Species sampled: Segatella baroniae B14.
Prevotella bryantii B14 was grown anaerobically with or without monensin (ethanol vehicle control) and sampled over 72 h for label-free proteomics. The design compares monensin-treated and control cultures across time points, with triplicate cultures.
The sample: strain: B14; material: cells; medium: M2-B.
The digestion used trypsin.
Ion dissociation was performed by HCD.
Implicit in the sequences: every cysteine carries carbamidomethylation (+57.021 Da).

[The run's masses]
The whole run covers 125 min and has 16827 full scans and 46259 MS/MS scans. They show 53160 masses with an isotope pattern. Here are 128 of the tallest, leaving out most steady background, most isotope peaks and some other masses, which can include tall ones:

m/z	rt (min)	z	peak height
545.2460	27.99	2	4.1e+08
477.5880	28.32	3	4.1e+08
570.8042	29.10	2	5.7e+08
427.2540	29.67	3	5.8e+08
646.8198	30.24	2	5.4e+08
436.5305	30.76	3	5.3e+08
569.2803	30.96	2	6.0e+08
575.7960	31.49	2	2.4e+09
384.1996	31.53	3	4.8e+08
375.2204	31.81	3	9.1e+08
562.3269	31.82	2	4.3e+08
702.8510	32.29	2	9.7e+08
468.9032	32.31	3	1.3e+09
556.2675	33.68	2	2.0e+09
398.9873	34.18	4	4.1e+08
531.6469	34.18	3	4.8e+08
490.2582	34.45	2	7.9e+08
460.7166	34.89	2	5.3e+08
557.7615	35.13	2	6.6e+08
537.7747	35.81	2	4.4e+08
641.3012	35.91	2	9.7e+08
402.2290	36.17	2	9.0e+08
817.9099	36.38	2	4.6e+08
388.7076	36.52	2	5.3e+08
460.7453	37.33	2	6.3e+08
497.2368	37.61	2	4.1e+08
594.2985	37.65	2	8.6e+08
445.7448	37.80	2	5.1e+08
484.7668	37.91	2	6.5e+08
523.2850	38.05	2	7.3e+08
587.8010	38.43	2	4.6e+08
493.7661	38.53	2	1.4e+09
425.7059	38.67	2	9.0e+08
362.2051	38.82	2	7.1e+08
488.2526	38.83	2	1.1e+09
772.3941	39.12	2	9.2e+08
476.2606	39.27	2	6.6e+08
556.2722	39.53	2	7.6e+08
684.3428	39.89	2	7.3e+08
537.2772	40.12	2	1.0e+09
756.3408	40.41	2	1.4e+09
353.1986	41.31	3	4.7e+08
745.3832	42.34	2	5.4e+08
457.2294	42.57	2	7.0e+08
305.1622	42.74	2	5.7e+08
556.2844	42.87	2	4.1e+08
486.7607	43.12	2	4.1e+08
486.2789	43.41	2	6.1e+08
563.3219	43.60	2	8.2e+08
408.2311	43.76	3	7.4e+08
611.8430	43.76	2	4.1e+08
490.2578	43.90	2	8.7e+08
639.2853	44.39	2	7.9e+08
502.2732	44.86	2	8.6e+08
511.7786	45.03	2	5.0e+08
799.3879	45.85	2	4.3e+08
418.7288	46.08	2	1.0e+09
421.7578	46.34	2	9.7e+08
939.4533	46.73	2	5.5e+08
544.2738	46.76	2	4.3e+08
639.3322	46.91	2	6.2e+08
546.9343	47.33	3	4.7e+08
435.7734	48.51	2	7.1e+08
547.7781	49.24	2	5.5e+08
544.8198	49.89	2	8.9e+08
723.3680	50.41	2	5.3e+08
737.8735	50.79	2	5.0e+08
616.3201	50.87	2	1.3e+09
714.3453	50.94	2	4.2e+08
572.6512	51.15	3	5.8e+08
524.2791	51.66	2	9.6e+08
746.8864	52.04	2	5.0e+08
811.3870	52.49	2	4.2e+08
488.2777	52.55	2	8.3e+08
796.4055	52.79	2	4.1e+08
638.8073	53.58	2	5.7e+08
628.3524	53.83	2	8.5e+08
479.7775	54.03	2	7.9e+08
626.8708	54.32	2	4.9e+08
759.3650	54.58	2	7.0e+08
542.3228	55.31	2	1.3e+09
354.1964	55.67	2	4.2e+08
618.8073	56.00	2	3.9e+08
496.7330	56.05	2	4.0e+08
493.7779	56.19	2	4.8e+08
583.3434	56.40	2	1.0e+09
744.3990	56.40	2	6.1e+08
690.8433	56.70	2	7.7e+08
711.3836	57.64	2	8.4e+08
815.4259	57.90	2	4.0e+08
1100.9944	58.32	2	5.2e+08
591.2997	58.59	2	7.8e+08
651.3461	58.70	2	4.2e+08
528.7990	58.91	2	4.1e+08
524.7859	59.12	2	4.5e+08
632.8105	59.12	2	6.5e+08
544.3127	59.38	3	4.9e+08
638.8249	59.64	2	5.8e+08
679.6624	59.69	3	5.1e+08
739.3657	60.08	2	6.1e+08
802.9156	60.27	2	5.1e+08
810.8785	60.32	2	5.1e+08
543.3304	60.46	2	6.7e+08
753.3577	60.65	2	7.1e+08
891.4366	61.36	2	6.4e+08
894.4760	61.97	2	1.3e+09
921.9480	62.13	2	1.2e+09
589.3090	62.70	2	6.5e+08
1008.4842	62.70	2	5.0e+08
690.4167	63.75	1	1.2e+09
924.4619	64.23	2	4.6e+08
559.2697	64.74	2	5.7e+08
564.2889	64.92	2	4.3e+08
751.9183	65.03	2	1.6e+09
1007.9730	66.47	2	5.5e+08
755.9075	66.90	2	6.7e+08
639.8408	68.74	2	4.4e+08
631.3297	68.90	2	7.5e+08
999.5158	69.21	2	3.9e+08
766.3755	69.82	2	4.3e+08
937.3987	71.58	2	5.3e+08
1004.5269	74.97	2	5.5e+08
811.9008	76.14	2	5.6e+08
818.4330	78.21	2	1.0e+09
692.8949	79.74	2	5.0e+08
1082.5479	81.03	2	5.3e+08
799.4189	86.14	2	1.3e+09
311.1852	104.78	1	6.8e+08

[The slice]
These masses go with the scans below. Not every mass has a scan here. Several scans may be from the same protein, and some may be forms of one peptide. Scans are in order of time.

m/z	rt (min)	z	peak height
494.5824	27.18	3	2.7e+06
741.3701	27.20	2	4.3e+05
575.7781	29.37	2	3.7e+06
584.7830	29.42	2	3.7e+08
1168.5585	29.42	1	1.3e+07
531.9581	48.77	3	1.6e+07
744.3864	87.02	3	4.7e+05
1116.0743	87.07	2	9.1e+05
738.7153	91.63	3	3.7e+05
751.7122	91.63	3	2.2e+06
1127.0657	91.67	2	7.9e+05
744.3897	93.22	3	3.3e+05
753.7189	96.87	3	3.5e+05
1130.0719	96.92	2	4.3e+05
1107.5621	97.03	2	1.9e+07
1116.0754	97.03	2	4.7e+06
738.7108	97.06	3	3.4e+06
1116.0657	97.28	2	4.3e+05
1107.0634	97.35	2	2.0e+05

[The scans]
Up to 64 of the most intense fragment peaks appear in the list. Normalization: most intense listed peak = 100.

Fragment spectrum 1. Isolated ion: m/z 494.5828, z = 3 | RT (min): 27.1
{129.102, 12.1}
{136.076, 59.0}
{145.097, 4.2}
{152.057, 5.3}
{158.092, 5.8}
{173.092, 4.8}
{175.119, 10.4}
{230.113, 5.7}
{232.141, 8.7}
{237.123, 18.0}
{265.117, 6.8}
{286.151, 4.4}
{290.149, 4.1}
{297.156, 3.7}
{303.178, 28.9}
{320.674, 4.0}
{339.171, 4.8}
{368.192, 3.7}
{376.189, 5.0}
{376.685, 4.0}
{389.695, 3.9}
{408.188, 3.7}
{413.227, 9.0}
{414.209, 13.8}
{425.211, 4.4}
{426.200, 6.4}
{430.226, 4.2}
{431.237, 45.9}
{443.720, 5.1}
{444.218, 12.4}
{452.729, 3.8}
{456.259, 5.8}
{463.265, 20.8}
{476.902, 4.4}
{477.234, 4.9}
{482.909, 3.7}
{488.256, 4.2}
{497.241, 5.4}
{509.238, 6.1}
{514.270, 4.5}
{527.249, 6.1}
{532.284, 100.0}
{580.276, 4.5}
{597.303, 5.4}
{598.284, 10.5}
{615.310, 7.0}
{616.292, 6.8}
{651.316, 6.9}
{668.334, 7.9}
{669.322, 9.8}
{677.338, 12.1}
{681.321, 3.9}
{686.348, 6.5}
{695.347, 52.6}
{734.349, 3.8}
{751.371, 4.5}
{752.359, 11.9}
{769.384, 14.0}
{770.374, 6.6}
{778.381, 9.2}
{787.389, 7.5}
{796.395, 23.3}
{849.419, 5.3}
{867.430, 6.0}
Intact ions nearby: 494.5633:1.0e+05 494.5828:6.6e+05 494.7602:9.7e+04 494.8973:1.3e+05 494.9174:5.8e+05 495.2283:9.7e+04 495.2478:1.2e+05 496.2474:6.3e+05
Possible peptides:
1. QGKETAATYTQAGR (confidence 99%)
Protein: YqeY family protein (PBR_2748, D8DZ35, Segatella baroniae)
Ion assignments: {"532.284": "y5", "136.076": "Y immonium", "695.347": "y6", "431.237": "y4", "303.178": "y3", "796.395": "y7", "237.123": "internal TY-CO", "769.384": "b8-H2O", "414.209": "y4-NH3", "677.338": "y13²⁺", "598.284": "b6-NH3", "175.119": "y1", "669.322": "b7-NH3", "778.381": "y7-H2O", "413.227": "y4-H2O", "232.141": "y2", "668.334": "b7-H2O", "787.389": "b8", "615.310": "b6", "265.117": "internal TY", "770.374": "b8-NH3", "686.348": "b7", "426.200": "b4-NH3", "527.249": "b5-NH3", "867.430": "y8", "158.092": "a2", "230.113": "internal TQ", "597.303": "b6-H2O", "849.419": "y8-H2O", "173.092": "internal TA", "339.171": "y6-H2O²⁺", "514.270": "y5-H2O", "286.151": "y3-NH3", "425.211": "b4-H2O", "145.097": "internal TA-CO", "389.695": "y7-H2O²⁺", "297.156": "b3-NH3"}

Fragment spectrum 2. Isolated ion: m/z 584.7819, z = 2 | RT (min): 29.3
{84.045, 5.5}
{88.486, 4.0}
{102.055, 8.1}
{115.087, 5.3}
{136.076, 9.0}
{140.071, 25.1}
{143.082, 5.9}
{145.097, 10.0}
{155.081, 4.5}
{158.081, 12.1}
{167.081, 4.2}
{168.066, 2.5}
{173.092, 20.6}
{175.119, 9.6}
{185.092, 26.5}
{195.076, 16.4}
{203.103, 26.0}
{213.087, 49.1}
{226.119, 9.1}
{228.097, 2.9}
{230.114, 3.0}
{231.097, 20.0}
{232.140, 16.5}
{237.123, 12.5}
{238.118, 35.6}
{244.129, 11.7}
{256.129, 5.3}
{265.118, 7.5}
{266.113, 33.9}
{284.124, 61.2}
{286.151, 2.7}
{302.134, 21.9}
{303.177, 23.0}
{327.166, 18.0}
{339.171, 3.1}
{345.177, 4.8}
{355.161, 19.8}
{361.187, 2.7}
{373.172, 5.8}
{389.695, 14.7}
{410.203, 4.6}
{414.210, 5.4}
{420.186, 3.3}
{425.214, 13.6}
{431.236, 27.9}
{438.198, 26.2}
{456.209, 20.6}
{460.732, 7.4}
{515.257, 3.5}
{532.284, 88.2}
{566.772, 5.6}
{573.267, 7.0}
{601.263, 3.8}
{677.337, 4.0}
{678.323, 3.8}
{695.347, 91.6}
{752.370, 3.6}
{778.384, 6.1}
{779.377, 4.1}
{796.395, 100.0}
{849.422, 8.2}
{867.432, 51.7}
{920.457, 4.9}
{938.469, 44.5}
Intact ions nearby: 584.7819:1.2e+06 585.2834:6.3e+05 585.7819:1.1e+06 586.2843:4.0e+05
Relative to scan 1, the neutral mass is about 313.18 Da lighter. Recurring here: scan 1's y1, y2, y3, y4, y5, y6, y7 and y8. Shifted by that mass: that scan's b6 to 302.134 (b3 here), b7 to 373.172 (b4 here).
Possible peptides:
1. ETAATYTQAGR (confidence 99%)
Protein: YqeY family protein (PBR_2748, D8DZ35, Segatella baroniae)
Ion assignments: {"796.395": "y7", "695.347": "y6", "532.284": "y5", "284.124": "b3-H2O", "867.432": "y8", "213.087": "b2-H2O", "938.469": "y9", "431.236": "y4", "203.103": "a2", "303.177": "y3", "302.134": "b3", "456.209": "b5-H2O", "173.092": "internal TA", "231.097": "b2", "355.161": "b4-H2O", "232.140": "y2", "389.695": "y7-H2O²⁺", "425.214": "y8-H2O²⁺", "237.123": "internal TY-CO", "244.129": "internal TAA", "145.097": "internal TA-CO", "175.119": "y1", "226.119": "internal TAA-H2O", "136.076": "Y immonium", "849.422": "y8-H2O", "102.055": "a1", "265.118": "internal TY", "460.732": "y9-H2O²⁺", "778.384": "y7-H2O", "143.082": "internal AA", "373.172": "b4", "84.045": "E-H2O immonium", "414.210": "y4-NH3", "115.087": "internal AA-CO", "920.457": "y9-H2O", "345.177": "a4", "155.081": "internal TA-H2O", "677.337": "y6-H2O", "678.323": "y6-NH3", "515.257": "y5-NH3", "339.171": "y6-H2O²⁺", "230.114": "internal TQ", "286.151": "y3-NH3"}

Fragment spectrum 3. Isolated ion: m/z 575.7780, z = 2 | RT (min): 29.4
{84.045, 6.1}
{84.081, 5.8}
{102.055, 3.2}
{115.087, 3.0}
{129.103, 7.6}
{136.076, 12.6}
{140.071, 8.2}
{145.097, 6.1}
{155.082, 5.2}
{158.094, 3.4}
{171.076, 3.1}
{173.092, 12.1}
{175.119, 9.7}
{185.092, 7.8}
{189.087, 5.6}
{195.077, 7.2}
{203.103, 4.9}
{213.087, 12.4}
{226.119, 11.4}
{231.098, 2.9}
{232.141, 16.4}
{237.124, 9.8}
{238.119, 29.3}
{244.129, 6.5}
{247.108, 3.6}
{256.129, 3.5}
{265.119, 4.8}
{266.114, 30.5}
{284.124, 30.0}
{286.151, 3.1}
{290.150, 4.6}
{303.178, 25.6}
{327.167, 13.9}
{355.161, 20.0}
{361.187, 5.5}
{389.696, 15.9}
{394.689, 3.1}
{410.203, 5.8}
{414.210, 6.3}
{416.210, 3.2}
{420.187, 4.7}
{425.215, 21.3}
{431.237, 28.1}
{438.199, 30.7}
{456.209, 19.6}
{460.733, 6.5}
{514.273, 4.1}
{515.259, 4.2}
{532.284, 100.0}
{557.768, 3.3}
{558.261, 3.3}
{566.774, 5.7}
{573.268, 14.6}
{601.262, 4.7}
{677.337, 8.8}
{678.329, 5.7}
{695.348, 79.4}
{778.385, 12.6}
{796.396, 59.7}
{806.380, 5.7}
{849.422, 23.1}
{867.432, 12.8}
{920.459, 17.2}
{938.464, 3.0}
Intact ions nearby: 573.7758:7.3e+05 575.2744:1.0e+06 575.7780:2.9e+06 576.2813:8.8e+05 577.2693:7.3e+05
Possible peptides:
1. ET[Dehydrated]AATYTQAGR (confidence 40%)
2. E[Dehydrated]TAATYTQAGR (confidence 20%)
3. ETAAT[Dehydrated]YTQAGR (confidence 15%)
4. something else (confidence 25%)
Same sequence; the site is what is uncertain.
Protein: YqeY family protein (PBR_2748, D8DZ35, Segatella baroniae), if the peptide is right
Ion assignments under the best match: {"532.284": "y5", "695.348": "y6", "796.396": "y7", "438.199": "b5-H2O", "266.114": "b3-H2O", "284.124": "b3", "431.237": "y4", "303.178": "y3", "849.422": "y8-H2O", "425.215": "y8-H2O²⁺", "355.161": "b4", "456.209": "b5", "920.459": "y9-H2O", "232.141": "y2", "389.696": "y7-H2O²⁺", "327.167": "a4", "867.432": "y8", "136.076": "Y immonium", "778.385": "y7-H2O", "213.087": "b2", "173.092": "internal AT", "226.119": "internal T[Dehydrated]AA", "237.124": "internal TY-CO", "175.119": "y1", "677.337": "y6-H2O", "185.092": "a2", "195.077": "b2-H2O", "244.129": "internal AAT", "460.733": "y9-H2O²⁺", "414.210": "y4-NH3", "145.097": "internal AT-CO", "84.045": "E-H2O immonium", "566.774": "precursor-H2O²⁺", "155.082": "internal T[Dehydrated]A", "265.119": "internal TY", "601.262": "b6-H2O", "515.259": "y5-NH3", "514.273": "y5-H2O", "247.108": "internal TY-H2O", "256.129": "a3", "158.094": "y1-NH3", "102.055": "a1", "286.151": "y3-NH3", "938.464": "y9"}

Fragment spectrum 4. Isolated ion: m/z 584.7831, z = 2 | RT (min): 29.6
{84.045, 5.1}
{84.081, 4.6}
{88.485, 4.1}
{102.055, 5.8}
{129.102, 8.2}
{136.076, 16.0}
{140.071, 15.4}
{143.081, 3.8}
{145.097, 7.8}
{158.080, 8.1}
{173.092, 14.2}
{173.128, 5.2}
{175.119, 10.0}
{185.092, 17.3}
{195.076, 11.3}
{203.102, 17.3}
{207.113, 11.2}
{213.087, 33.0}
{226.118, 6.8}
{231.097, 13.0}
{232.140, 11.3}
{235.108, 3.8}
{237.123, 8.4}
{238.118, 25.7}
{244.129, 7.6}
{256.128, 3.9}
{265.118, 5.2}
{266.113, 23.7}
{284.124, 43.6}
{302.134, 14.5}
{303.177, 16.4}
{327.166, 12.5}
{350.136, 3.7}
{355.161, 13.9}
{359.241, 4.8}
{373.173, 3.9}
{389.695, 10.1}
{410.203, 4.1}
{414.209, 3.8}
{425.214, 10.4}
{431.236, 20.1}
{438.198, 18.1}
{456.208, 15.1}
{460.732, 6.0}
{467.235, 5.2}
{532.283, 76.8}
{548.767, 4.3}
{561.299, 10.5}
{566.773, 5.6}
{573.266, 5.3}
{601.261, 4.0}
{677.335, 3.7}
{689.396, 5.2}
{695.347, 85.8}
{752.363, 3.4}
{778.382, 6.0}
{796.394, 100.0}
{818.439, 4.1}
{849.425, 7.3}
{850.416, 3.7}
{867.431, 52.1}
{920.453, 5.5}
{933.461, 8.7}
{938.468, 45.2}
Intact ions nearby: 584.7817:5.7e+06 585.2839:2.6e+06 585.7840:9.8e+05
The same precursor as scan 2 and at about the same time. The peaks in common include scan 2's y2, y3, y4, y5, y6, y7, y8 and y9.
Possible peptides:
1. ETAATYTQAGR (confidence 99%)
Protein: YqeY family protein (PBR_2748, D8DZ35, Segatella baroniae)
Ion assignments: {"796.394": "y7", "695.347": "y6", "532.283": "y5", "867.431": "y8", "938.468": "y9", "284.124": "b3-H2O", "213.087": "b2-H2O", "431.236": "y4", "203.102": "a2", "303.177": "y3", "136.076": "Y immonium", "456.208": "b5-H2O", "302.134": "b3", "173.092": "internal TA", "355.161": "b4-H2O", "231.097": "b2", "232.140": "y2", "425.214": "y8-H2O²⁺", "389.695": "y7-H2O²⁺", "175.119": "y1", "237.123": "internal TY-CO", "145.097": "internal TA-CO", "244.129": "internal TAA", "849.425": "y8-H2O", "226.118": "internal TAA-H2O", "460.732": "y9-H2O²⁺", "778.382": "y7-H2O", "102.055": "a1", "920.453": "y9-H2O", "265.118": "internal TY", "84.045": "E-H2O immonium", "373.173": "b4", "143.081": "internal AA", "414.209": "y4-NH3", "677.335": "y6-H2O"}

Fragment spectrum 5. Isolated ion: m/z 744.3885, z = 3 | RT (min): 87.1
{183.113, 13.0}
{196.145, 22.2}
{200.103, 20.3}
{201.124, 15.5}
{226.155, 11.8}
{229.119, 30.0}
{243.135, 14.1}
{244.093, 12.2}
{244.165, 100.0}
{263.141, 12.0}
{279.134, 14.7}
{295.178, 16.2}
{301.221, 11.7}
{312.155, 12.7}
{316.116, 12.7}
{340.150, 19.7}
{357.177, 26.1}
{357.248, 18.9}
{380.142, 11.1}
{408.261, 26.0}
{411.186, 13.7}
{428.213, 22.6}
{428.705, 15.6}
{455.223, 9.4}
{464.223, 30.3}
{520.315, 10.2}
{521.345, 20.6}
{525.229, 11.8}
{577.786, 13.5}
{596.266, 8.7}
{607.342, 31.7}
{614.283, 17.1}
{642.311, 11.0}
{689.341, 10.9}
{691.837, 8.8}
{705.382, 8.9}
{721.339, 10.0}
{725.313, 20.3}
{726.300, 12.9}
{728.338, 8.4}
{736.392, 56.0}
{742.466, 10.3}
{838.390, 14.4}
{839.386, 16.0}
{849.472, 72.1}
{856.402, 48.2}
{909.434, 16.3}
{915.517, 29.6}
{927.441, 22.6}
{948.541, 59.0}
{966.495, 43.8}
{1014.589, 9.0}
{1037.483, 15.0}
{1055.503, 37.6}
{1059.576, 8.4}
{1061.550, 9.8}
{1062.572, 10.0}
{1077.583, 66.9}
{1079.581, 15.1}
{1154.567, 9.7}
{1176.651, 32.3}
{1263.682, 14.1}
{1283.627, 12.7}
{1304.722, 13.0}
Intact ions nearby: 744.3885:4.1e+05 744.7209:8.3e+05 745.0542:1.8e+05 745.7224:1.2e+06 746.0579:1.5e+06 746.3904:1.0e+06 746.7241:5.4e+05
Possible peptides:
1. QDLADAELAQVEVLESYLPK (confidence 99%)
Protein: YqeY family protein (PBR_2748, D8DZ35, Segatella baroniae)
Ion assignments: {"244.165": "y2", "849.472": "y7", "1077.583": "y9", "948.541": "y8", "736.392": "y6", "856.402": "b8", "1055.503": "b10", "1176.651": "y10", "607.342": "y5", "229.119": "internal DL", "357.177": "b3", "428.213": "b4", "927.441": "b9", "200.103": "internal AQ", "725.313": "b7-H2O", "340.150": "b3-NH3", "357.248": "y3", "614.283": "b6", "909.434": "b9-H2O", "839.386": "b8-NH3", "201.124": "internal DL-CO", "1037.483": "b10-H2O", "838.390": "b8-H2O", "243.135": "internal EL", "411.186": "b4-NH3", "1304.722": "y11", "726.300": "b7-NH3", "1283.627": "b12", "316.116": "internal DAE", "244.093": "b2", "525.229": "b5-H2O", "226.155": "y2-H2O", "380.142": "internal ESY", "520.315": "y4", "1154.567": "b11", "596.266": "b6-H2O", "1059.576": "y9-H2O"}

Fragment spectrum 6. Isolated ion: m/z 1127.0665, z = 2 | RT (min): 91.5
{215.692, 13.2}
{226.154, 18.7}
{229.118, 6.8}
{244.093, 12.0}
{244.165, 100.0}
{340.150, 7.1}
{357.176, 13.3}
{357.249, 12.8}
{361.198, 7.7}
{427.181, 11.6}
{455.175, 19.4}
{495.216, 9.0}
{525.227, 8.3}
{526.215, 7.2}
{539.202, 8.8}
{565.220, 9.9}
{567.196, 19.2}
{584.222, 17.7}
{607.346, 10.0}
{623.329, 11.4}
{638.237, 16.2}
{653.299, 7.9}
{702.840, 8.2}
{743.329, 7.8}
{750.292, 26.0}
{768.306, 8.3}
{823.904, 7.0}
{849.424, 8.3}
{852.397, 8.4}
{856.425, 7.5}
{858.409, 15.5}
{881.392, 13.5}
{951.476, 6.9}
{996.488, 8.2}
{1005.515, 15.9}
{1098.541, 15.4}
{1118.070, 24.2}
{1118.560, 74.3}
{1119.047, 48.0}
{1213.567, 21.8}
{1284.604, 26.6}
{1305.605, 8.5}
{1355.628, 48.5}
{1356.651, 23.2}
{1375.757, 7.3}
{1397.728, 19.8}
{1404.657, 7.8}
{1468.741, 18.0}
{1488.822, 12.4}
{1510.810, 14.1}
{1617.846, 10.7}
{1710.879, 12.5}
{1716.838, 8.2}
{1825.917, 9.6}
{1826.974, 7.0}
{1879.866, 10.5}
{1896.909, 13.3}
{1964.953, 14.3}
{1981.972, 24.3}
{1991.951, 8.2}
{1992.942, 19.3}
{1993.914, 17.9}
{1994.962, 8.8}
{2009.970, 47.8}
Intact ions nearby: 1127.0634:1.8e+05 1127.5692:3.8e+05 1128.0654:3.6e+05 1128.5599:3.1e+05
Relative to scan 5, the neutral mass is about 21.97 Da heavier. Shared peaks include that scan's b2, b3, y2, y3 and y5. Moved by the same mass: scan 5's b12 to 1305.605.
Possible peptides:
1. QDLADAELAQVEVLESYLPK, carrying a sodium ion in place of a proton (+21.982 Da) at an undetermined site (confidence 90%)
Protein: YqeY family protein (PBR_2748, D8DZ35, Segatella baroniae)
Ion assignments: {"244.165": "y2", "1118.560": "precursor-NH3²⁺", "2009.970": "b18", "1981.972": "a18", "1118.070": "precursor-H2O²⁺", "1397.728": "y12", "1992.942": "b18-NH3", "226.154": "y2-H2O", "1005.515": "y18²⁺", "1510.810": "y13", "357.176": "b3", "357.249": "y3", "1710.879": "y15", "244.093": "b2", "1879.866": "b17-NH3", "607.346": "y5", "1825.917": "y16", "1305.605": "b12", "525.227": "b5-H2O", "1991.951": "b18-H2O", "1404.657": "b13", "743.329": "b7", "526.215": "b5-NH3", "340.150": "b3-NH3", "229.118": "internal DL"}

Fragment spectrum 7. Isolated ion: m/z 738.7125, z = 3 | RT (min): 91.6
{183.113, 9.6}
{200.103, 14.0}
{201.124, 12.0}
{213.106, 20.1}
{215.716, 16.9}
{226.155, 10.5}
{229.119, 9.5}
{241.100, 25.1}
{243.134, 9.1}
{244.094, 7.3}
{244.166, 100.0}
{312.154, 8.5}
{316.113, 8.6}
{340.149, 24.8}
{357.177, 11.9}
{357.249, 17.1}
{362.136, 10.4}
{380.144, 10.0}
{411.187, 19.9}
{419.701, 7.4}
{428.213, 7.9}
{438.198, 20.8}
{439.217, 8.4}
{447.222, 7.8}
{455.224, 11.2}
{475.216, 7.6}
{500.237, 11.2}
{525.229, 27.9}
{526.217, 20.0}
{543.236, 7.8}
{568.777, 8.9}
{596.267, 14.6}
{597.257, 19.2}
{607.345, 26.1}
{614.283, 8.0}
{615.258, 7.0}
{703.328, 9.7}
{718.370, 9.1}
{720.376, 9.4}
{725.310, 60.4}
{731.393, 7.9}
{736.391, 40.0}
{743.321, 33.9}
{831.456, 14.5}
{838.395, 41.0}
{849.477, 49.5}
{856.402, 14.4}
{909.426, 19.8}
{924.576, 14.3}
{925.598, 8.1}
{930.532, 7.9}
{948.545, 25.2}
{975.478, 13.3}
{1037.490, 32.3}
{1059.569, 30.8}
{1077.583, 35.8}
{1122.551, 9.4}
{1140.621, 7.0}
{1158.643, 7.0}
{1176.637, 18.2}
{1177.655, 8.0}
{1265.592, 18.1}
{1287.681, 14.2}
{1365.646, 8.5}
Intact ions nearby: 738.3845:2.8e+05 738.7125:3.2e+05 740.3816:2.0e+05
Compared with scan 5, this peptide measures about 17.03 Da lighter. Shared peaks include scan 5's y2, y3, y5, y6, y7, y8, y9 and y10. Shifted by that mass: scan 5's b3 to 340.149, b4 to 411.187, b6 to 597.257.
Possible peptides:
1. [Gln->pyro-Glu]-QDLADAELAQVEVLESYLPK (confidence 99%)
Protein: YqeY family protein (PBR_2748, D8DZ35, Segatella baroniae)
Ion assignments: {"244.166": "y2", "849.477": "y7", "736.391": "y6", "1077.583": "y9", "1059.569": "y9-H2O", "607.345": "y5", "948.545": "y8", "340.149": "b3", "526.217": "b5", "411.187": "b4", "597.257": "b6", "1176.637": "y10", "357.249": "y3", "831.456": "y7-H2O", "1287.681": "y11-NH3", "200.103": "internal AQ", "201.124": "internal DL-CO", "357.177": "internal QVE", "226.155": "y2-H2O", "362.136": "internal ESY-H2O", "380.144": "internal ESY", "229.119": "internal DL", "243.134": "internal EL", "718.370": "y6-H2O", "316.113": "internal DAE", "312.154": "a3", "1365.646": "b13", "930.532": "y8-H2O", "428.213": "internal AQVE", "1158.643": "y10-H2O"}

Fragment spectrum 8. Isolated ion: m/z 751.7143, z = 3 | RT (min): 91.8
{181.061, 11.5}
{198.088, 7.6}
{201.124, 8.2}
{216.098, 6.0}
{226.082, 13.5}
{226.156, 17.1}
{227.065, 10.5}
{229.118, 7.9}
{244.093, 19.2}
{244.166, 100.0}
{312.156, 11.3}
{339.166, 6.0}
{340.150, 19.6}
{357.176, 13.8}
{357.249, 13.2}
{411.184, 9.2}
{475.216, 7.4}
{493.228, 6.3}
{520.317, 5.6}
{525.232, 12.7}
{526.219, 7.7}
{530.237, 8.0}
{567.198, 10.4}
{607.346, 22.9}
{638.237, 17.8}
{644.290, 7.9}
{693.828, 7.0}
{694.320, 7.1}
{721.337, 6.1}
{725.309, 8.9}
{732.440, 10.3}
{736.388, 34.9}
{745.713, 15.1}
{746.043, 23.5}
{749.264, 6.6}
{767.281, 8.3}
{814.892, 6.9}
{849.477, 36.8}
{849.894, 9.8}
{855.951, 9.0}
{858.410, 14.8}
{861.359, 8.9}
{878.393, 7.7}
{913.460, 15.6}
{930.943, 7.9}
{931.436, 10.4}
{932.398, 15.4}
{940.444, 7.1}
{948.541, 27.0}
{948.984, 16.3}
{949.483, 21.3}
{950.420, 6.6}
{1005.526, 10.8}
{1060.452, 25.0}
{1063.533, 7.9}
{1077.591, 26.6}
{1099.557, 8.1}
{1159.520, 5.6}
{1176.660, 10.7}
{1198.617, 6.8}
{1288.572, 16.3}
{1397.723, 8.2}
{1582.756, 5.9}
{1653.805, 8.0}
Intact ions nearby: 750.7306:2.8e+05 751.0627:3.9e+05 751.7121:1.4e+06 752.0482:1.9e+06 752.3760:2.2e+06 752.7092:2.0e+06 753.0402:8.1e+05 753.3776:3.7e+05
The same neutral mass as scan 6, at another charge and at about the same time. Recurring here: that scan's b2, b3, y2, y3, y5, y12 and y18²⁺.
Possible peptides:
1. QDLADAELAQVEVLESYLPK with a sodium ion in place of a proton (+21.982 Da) (unlocalised) (confidence 90%)
Protein: YqeY family protein (PBR_2748, D8DZ35, Segatella baroniae)
Ion assignments: {"244.166": "y2", "849.477": "y7", "736.388": "y6", "948.541": "y8", "746.043": "precursor-NH3³⁺", "607.346": "y5", "949.483": "y17²⁺ M+1", "340.150": "b3-NH3", "244.093": "b2", "226.156": "y2-H2O", "948.984": "y17²⁺", "1288.572": "b12-NH3", "913.460": "y16²⁺", "745.713": "precursor-H2O³⁺", "357.176": "b3", "226.082": "b2-H2O", "357.249": "y3", "525.232": "b5-H2O", "1005.526": "y18²⁺", "227.065": "b2-NH3", "411.184": "b4-NH3", "855.951": "y15²⁺", "725.309": "b7-H2O", "201.124": "internal DL-CO", "1397.723": "y12", "1099.557": "y9", "229.118": "internal DL", "526.219": "b5-NH3", "493.228": "internal E[Cation:Na]VLE", "339.166": "b3-H2O", "216.098": "a2", "520.317": "y4"}

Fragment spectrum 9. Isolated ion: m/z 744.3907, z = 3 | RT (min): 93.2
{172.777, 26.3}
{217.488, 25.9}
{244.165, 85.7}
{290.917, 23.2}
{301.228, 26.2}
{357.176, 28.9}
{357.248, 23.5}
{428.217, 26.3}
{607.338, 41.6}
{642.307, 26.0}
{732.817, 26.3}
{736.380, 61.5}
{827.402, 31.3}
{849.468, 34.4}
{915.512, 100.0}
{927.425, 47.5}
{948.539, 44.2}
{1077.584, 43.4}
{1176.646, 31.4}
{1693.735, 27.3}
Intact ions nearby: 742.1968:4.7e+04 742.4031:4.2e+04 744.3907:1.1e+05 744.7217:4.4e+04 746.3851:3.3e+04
Same precursor as scan 5, but 6 min later. Recurring here: that scan's y2, y3, y5, y6, y7, y8, y9 and y10.
Possible peptides:
1. QDLADAELAQVEVLESYLPK (confidence 90%)
Protein: YqeY family protein (PBR_2748, D8DZ35, Segatella baroniae)
Ion assignments: {"244.165": "y2", "736.380": "y6", "948.539": "y8", "1077.584": "y9", "607.338": "y5", "849.468": "y7", "1176.646": "y10", "357.176": "b3", "428.217": "b4", "357.248": "y3"}

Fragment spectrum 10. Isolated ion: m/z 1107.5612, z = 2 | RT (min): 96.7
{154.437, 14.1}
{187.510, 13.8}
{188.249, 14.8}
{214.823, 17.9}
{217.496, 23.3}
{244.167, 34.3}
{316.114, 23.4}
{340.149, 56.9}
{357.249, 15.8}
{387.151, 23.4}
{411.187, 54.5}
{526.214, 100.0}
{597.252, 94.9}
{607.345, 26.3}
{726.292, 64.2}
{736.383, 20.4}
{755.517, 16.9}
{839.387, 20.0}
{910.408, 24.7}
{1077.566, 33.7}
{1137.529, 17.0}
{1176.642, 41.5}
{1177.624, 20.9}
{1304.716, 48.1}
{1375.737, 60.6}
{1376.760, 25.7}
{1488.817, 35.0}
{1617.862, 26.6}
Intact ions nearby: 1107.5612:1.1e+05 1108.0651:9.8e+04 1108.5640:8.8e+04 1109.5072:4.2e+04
The same neutral mass as scan 7, in a different charge state, but 5 min later. The peaks in common include scan 7's b5, b6, y2, y3, y5, y6, y9 and y10.
Possible peptides:
1. [Gln->pyro-Glu]-QDLADAELAQVEVLESYLPK (confidence 99%)
Protein: YqeY family protein (PBR_2748, D8DZ35, Segatella baroniae)
Ion assignments: {"526.214": "b5", "597.252": "b6", "726.292": "b7", "1375.737": "y12", "340.149": "b3", "411.187": "b4", "1304.716": "y11", "1176.642": "y10", "1488.817": "y13", "244.167": "y2", "1077.566": "y9", "1617.862": "y14", "607.345": "y5", "910.408": "b9", "316.114": "internal DAE", "387.151": "internal ADAE", "736.383": "y6", "839.387": "b8", "1137.529": "b11", "357.249": "y3"}

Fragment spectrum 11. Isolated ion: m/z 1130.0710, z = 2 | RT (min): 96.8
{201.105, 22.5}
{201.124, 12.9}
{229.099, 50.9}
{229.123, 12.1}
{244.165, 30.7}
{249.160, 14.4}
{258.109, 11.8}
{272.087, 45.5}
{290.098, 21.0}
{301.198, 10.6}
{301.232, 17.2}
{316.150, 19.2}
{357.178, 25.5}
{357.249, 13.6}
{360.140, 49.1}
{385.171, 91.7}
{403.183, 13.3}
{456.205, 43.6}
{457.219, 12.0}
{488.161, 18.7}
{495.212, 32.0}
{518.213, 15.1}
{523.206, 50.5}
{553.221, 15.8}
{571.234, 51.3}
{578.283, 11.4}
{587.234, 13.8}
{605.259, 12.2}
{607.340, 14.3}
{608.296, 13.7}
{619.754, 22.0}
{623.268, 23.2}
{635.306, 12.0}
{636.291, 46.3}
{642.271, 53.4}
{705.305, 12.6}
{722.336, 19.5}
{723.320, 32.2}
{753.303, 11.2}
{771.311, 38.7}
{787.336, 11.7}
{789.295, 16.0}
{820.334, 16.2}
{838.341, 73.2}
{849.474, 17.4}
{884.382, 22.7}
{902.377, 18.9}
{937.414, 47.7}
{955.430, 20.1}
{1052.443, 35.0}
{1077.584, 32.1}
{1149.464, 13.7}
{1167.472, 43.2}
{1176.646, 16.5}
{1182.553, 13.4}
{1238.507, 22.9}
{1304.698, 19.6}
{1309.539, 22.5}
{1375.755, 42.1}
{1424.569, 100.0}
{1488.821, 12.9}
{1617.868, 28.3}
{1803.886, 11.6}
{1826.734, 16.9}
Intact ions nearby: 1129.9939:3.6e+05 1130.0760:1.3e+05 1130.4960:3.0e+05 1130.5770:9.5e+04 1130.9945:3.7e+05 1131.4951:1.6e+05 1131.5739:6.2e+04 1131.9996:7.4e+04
Compared with scan 9, the neutral mass is about 27.98 Da heavier. Shared peaks include that scan's y2, y3, y5, y7, y9 and y10. Shifted by that mass: scan 9's b4 to 456.205.
Possible peptides:
1. [Formyl]-QDLADAELAQVEVLESYLPK (confidence 90%)
Protein: YqeY family protein (PBR_2748, D8DZ35, Segatella baroniae)
Ion assignments: {"385.171": "b3", "642.271": "b6", "571.234": "b5", "937.414": "b9-H2O", "272.087": "b2", "456.205": "b4", "1375.755": "y12", "771.311": "b7", "1077.584": "y9", "244.165": "y2", "1617.868": "y14", "357.178": "a3", "884.382": "b8", "955.430": "b9", "1304.698": "y11", "849.474": "y7", "1176.646": "y10", "553.221": "b5-H2O", "607.340": "y5", "357.249": "y3", "1182.553": "b11", "1488.821": "y13", "258.109": "internal ADA", "753.303": "b7-H2O"}

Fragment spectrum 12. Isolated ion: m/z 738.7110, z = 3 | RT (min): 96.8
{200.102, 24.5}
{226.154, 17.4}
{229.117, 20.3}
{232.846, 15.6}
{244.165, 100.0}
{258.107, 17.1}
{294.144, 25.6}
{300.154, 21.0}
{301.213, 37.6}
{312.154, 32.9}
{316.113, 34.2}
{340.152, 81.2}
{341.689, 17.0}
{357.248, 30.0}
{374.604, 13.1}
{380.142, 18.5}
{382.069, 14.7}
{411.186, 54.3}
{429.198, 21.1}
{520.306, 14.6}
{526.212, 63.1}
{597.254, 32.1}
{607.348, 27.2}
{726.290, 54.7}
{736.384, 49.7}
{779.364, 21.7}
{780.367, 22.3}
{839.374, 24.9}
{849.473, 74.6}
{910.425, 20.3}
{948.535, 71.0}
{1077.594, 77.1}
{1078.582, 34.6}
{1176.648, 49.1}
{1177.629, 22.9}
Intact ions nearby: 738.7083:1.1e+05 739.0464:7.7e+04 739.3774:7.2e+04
Same neutral mass as scan 10, at another charge and at about the same time. Shared peaks include that scan's b7, b8, b9, y2, y3, y5, y6 and y10.
Possible peptides:
1. [Gln->pyro-Glu]-QDLADAELAQVEVLESYLPK (confidence 99%)
Protein: YqeY family protein (PBR_2748, D8DZ35, Segatella baroniae)
Ion assignments: {"244.165": "y2", "340.152": "b3", "1077.594": "y9", "849.473": "y7", "948.535": "y8", "526.212": "b5", "726.290": "b7", "411.186": "b4", "736.384": "y6", "1176.648": "y10", "316.113": "internal DAE", "312.154": "a3", "597.254": "b6", "357.248": "y3", "607.348": "y5", "839.374": "b8", "200.102": "internal AQ", "429.198": "internal DAEL", "300.154": "internal DLA", "910.425": "b9", "229.117": "internal DL", "380.142": "internal ESY", "226.154": "y2-H2O", "258.107": "internal ADA", "520.306": "y4"}

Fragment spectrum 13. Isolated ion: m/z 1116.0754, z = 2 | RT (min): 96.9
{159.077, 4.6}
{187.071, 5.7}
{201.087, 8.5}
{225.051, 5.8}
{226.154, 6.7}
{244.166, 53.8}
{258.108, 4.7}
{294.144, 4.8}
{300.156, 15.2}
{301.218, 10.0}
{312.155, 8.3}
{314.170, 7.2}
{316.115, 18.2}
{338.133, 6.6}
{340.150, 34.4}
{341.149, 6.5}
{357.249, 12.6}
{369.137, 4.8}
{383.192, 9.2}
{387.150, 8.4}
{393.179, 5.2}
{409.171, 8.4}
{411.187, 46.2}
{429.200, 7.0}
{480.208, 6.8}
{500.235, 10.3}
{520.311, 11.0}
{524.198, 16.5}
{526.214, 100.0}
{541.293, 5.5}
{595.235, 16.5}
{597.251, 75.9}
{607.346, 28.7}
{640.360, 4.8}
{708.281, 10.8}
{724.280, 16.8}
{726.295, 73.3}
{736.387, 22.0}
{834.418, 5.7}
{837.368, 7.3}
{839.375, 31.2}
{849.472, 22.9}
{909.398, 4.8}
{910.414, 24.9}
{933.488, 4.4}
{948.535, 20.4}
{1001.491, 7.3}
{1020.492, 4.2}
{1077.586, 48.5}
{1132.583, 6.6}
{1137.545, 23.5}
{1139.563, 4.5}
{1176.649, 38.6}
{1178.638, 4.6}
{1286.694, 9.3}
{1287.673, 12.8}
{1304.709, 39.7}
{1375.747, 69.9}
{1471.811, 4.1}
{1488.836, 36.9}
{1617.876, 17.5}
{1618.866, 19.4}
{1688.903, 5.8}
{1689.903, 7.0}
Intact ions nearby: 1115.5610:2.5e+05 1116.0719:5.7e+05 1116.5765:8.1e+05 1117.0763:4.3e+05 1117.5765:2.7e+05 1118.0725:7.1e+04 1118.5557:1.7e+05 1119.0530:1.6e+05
Same neutral mass as scan 5, at another charge, but 10 min later. The peaks in common include scan 5's y4, y5, y6, y7, y8, y9, y10 and y11.
Possible peptides:
1. QDLADAELAQVEVLESYLPK (confidence 99%)
Protein: YqeY family protein (PBR_2748, D8DZ35, Segatella baroniae)
Ion assignments: {"526.214": "b5-NH3", "597.251": "b6-NH3", "726.295": "b7-NH3", "1375.747": "y12", "244.166": "y2", "1077.586": "y9", "411.187": "b4-NH3", "1304.709": "y11", "1176.649": "y10", "1488.836": "y13", "340.150": "b3-NH3", "839.375": "b8-NH3", "607.346": "y5", "910.414": "b9-NH3", "1137.545": "b11-NH3", "849.472": "y7", "736.387": "y6", "948.535": "y8", "1618.866": "y14 M+1", "316.115": "internal DAE", "1617.876": "y14", "300.156": "internal DLA", "1287.673": "y11-NH3", "357.249": "y3", "520.311": "y4", "1286.694": "y11-H2O", "201.087": "internal AE", "387.150": "internal ADAE", "314.170": "internal AEL", "1689.903": "y15 M+1", "429.200": "internal DAEL", "226.154": "y2-H2O", "1688.903": "y15", "187.071": "internal AD", "258.108": "internal ADA", "159.077": "internal AD-CO", "1471.811": "y13-NH3"}

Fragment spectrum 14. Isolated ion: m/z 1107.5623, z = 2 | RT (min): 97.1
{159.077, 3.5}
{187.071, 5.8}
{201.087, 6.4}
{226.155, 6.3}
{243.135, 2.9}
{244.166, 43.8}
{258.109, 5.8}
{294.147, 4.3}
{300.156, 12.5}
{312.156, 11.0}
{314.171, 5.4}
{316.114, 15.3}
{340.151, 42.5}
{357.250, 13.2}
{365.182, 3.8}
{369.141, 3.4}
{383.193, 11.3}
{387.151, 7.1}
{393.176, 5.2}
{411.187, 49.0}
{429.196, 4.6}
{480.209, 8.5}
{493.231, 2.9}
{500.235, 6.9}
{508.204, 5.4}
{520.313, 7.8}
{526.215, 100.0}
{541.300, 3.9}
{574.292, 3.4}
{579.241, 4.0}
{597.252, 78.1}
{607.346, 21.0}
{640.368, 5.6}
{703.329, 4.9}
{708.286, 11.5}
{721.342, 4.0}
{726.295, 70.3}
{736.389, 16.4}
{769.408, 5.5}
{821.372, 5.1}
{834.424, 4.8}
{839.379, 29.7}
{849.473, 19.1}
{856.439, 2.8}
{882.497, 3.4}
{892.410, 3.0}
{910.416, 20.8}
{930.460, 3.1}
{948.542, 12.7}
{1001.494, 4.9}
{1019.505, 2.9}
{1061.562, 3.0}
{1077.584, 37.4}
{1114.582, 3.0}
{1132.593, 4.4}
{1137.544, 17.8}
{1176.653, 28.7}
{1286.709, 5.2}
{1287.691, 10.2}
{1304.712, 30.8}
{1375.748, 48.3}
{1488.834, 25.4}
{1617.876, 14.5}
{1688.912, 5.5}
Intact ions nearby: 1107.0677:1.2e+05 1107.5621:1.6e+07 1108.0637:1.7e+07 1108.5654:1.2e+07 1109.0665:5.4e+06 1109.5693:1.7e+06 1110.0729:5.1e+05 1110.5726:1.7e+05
The same neutral mass as scan 12, in a different charge state and at about the same time. Shared peaks include scan 12's y3, y4, y5, y6, y7, y8, y9 and y10.
Possible peptides:
1. [Gln->pyro-Glu]-QDLADAELAQVEVLESYLPK (confidence 99%)
Protein: YqeY family protein (PBR_2748, D8DZ35, Segatella baroniae)
Ion assignments: {"526.215": "b5", "597.252": "b6", "726.295": "b7", "411.187": "b4", "1375.748": "y12", "244.166": "y2", "340.151": "b3", "1077.584": "y9", "1304.712": "y11", "839.379": "b8", "1176.653": "y10", "1488.834": "y13", "607.346": "y5", "910.416": "b9", "849.473": "y7", "1137.544": "b11", "736.389": "y6", "316.114": "internal DAE", "1617.876": "y14", "357.250": "y3", "948.542": "y8", "300.156": "internal DLA", "708.286": "b7-H2O", "383.193": "a4", "312.156": "a3", "1287.691": "y11-NH3", "520.313": "y4", "387.151": "internal ADAE", "201.087": "internal AE", "226.155": "y2-H2O", "258.109": "internal ADA", "187.071": "internal AD", "1688.912": "y15", "314.171": "internal AEL", "508.204": "b5-H2O", "393.176": "b4-H2O", "1286.709": "y11-H2O", "821.372": "b8-H2O", "429.196": "internal DAEL", "579.241": "b6-H2O", "159.077": "internal AD-CO", "892.410": "b9-H2O", "493.231": "internal LESY", "243.135": "internal EL"}

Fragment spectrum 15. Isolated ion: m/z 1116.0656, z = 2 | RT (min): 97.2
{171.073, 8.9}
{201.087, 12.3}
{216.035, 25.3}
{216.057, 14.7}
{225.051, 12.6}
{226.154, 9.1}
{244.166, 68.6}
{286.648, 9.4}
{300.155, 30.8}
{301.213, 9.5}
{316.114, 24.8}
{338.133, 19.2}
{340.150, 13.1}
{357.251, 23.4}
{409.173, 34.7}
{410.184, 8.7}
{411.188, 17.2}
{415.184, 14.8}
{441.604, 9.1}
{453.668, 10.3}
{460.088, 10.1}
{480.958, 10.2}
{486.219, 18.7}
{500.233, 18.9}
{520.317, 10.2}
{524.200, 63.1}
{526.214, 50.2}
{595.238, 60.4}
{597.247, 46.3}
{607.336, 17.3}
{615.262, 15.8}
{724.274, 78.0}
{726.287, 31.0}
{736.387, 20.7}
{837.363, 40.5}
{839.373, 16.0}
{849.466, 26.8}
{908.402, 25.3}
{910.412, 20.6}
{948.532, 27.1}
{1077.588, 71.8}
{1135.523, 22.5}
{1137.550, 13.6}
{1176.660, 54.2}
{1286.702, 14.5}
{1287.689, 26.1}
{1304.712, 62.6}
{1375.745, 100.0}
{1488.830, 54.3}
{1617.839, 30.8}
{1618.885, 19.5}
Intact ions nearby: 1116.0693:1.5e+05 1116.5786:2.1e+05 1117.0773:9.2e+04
The same precursor as scan 13 and at about the same time. Shared peaks include that scan's y6, y7, y8, y9, y10, y11, y12 and y13.
Possible peptides:
1. QDLADAELAQVEVLESYLPK (confidence 90%)
Protein: YqeY family protein (PBR_2748, D8DZ35, Segatella baroniae)
Ion assignments: {"1375.745": "y12", "1077.588": "y9", "244.166": "y2", "1304.712": "y11", "1488.830": "y13", "1176.660": "y10", "526.214": "b5-NH3", "597.247": "b6-NH3", "726.287": "b7-NH3", "300.155": "internal DLA", "948.532": "y8", "849.466": "y7", "1287.689": "y11-NH3", "316.114": "internal DAE", "357.251": "y3", "736.387": "y6", "910.412": "b9-NH3", "607.336": "y5", "411.188": "b4-NH3", "839.373": "b8-NH3", "415.184": "internal DLAD", "1286.702": "y11-H2O", "1137.550": "b11-NH3", "340.150": "b3-NH3", "201.087": "internal AE", "520.317": "y4", "226.154": "y2-H2O"}

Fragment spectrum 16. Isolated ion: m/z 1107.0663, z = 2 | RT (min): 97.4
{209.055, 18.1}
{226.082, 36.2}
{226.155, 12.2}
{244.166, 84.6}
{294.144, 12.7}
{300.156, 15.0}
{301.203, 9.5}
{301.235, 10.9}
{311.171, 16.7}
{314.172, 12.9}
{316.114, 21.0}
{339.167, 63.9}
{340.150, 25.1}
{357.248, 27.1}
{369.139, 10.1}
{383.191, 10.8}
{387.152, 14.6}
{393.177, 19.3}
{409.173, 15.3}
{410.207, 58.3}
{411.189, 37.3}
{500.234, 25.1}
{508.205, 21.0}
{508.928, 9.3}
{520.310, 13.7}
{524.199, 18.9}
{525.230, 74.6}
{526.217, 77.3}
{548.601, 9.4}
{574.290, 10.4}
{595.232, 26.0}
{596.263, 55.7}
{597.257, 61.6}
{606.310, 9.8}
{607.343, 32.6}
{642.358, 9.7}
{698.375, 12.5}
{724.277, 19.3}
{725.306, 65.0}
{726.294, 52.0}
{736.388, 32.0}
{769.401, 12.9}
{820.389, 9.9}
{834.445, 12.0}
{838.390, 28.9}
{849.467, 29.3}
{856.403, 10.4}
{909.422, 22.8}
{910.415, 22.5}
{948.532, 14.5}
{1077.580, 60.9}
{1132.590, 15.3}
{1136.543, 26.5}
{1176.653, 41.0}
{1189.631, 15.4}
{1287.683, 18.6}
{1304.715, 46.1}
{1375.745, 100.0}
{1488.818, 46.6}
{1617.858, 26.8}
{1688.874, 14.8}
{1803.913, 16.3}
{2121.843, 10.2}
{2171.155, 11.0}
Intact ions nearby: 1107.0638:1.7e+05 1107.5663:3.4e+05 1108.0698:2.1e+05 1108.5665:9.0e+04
Compared with scan 15, this peptide measures about 18.00 Da lighter. Shared peaks include scan 15's y6, y7, y8, y9, y10, y11, y12 and y13.
Possible peptides:
1. QD[Dehydrated]LADAELAQVEVLESYLPK (confidence 75%)
2. QDLAD[Dehydrated]AELAQVEVLESYLPK (confidence 5%)
3. QDLADAE[Dehydrated]LAQVEVLESYLPK (confidence 5%)
4. something else (confidence 15%)
Same sequence; the site is what is uncertain.
Protein: YqeY family protein (PBR_2748, D8DZ35, Segatella baroniae)
Ion assignments under the best match: {"1375.745": "y12", "244.166": "y2", "525.230": "b5", "725.306": "b7", "339.167": "b3", "1077.580": "y9", "410.207": "b4", "596.263": "b6", "1488.818": "y13", "1304.715": "y11", "1176.653": "y10", "226.082": "b2", "607.343": "y5", "736.388": "y6", "849.467": "y7", "838.390": "b8", "357.248": "y3", "1617.858": "y14", "1136.543": "b11", "909.422": "b9", "508.205": "b5-NH3", "316.114": "internal DAE", "393.177": "b4-NH3", "1287.683": "y11-NH3", "209.055": "b2-NH3", "311.171": "a3", "1803.913": "y16", "300.156": "internal LAD", "387.152": "internal ADAE", "948.532": "y8", "520.310": "y4", "314.172": "internal AEL", "226.155": "y2-H2O", "820.389": "b8-H2O"}

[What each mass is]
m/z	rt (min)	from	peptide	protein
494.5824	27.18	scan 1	QGKETAATYTQAGR	YqeY family protein (D8DZ35)
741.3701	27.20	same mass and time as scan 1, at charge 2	QGKETAATYTQAGR	YqeY family protein (D8DZ35)
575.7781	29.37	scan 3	ET[Dehydrated]AATYTQAGR (only a guess)	YqeY family protein (D8DZ35), if the peptide is right
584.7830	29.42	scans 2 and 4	ETAATYTQAGR	YqeY family protein (D8DZ35)
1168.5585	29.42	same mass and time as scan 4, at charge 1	ETAATYTQAGR	YqeY family protein (D8DZ35)
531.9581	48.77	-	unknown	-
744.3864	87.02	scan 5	QDLADAELAQVEVLESYLPK	YqeY family protein (D8DZ35)
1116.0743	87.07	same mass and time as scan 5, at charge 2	QDLADAELAQVEVLESYLPK	YqeY family protein (D8DZ35)
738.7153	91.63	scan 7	[Gln->pyro-Glu]-QDLADAELAQVEVLESYLPK	YqeY family protein (D8DZ35)
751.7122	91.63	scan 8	QDLADAELAQVEVLESYLPK and a sodium ion in place of a proton (+21.982 Da), position not fixed by the fragments	YqeY family protein (D8DZ35)
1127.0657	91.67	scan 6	QDLADAELAQVEVLESYLPK and a sodium ion in place of a proton (+21.982 Da), position not fixed by the fragments	YqeY family protein (D8DZ35)
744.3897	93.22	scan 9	QDLADAELAQVEVLESYLPK	YqeY family protein (D8DZ35)
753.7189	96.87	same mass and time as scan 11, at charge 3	[Formyl]-QDLADAELAQVEVLESYLPK	YqeY family protein (D8DZ35)
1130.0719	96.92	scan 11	[Formyl]-QDLADAELAQVEVLESYLPK	YqeY family protein (D8DZ35)
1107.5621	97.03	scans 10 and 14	[Gln->pyro-Glu]-QDLADAELAQVEVLESYLPK	YqeY family protein (D8DZ35)
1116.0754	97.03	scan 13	QDLADAELAQVEVLESYLPK	YqeY family protein (D8DZ35)
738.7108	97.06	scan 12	[Gln->pyro-Glu]-QDLADAELAQVEVLESYLPK	YqeY family protein (D8DZ35)
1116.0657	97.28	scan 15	QDLADAELAQVEVLESYLPK	YqeY family protein (D8DZ35)
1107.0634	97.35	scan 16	QD[Dehydrated]LADAELAQVEVLESYLPK (site uncertain)	YqeY family protein (D8DZ35)

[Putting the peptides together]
- Scans 1, 2, 4, 5, 6, 7, 8, 9, 10, 11, 12, 13, 14, 15 and 16: 3 peptides of YqeY family protein (PBR_2748, D8DZ35, Segatella baroniae). These scans cover residues 61-94 of its 149 residues. Scan 3 may belong here too.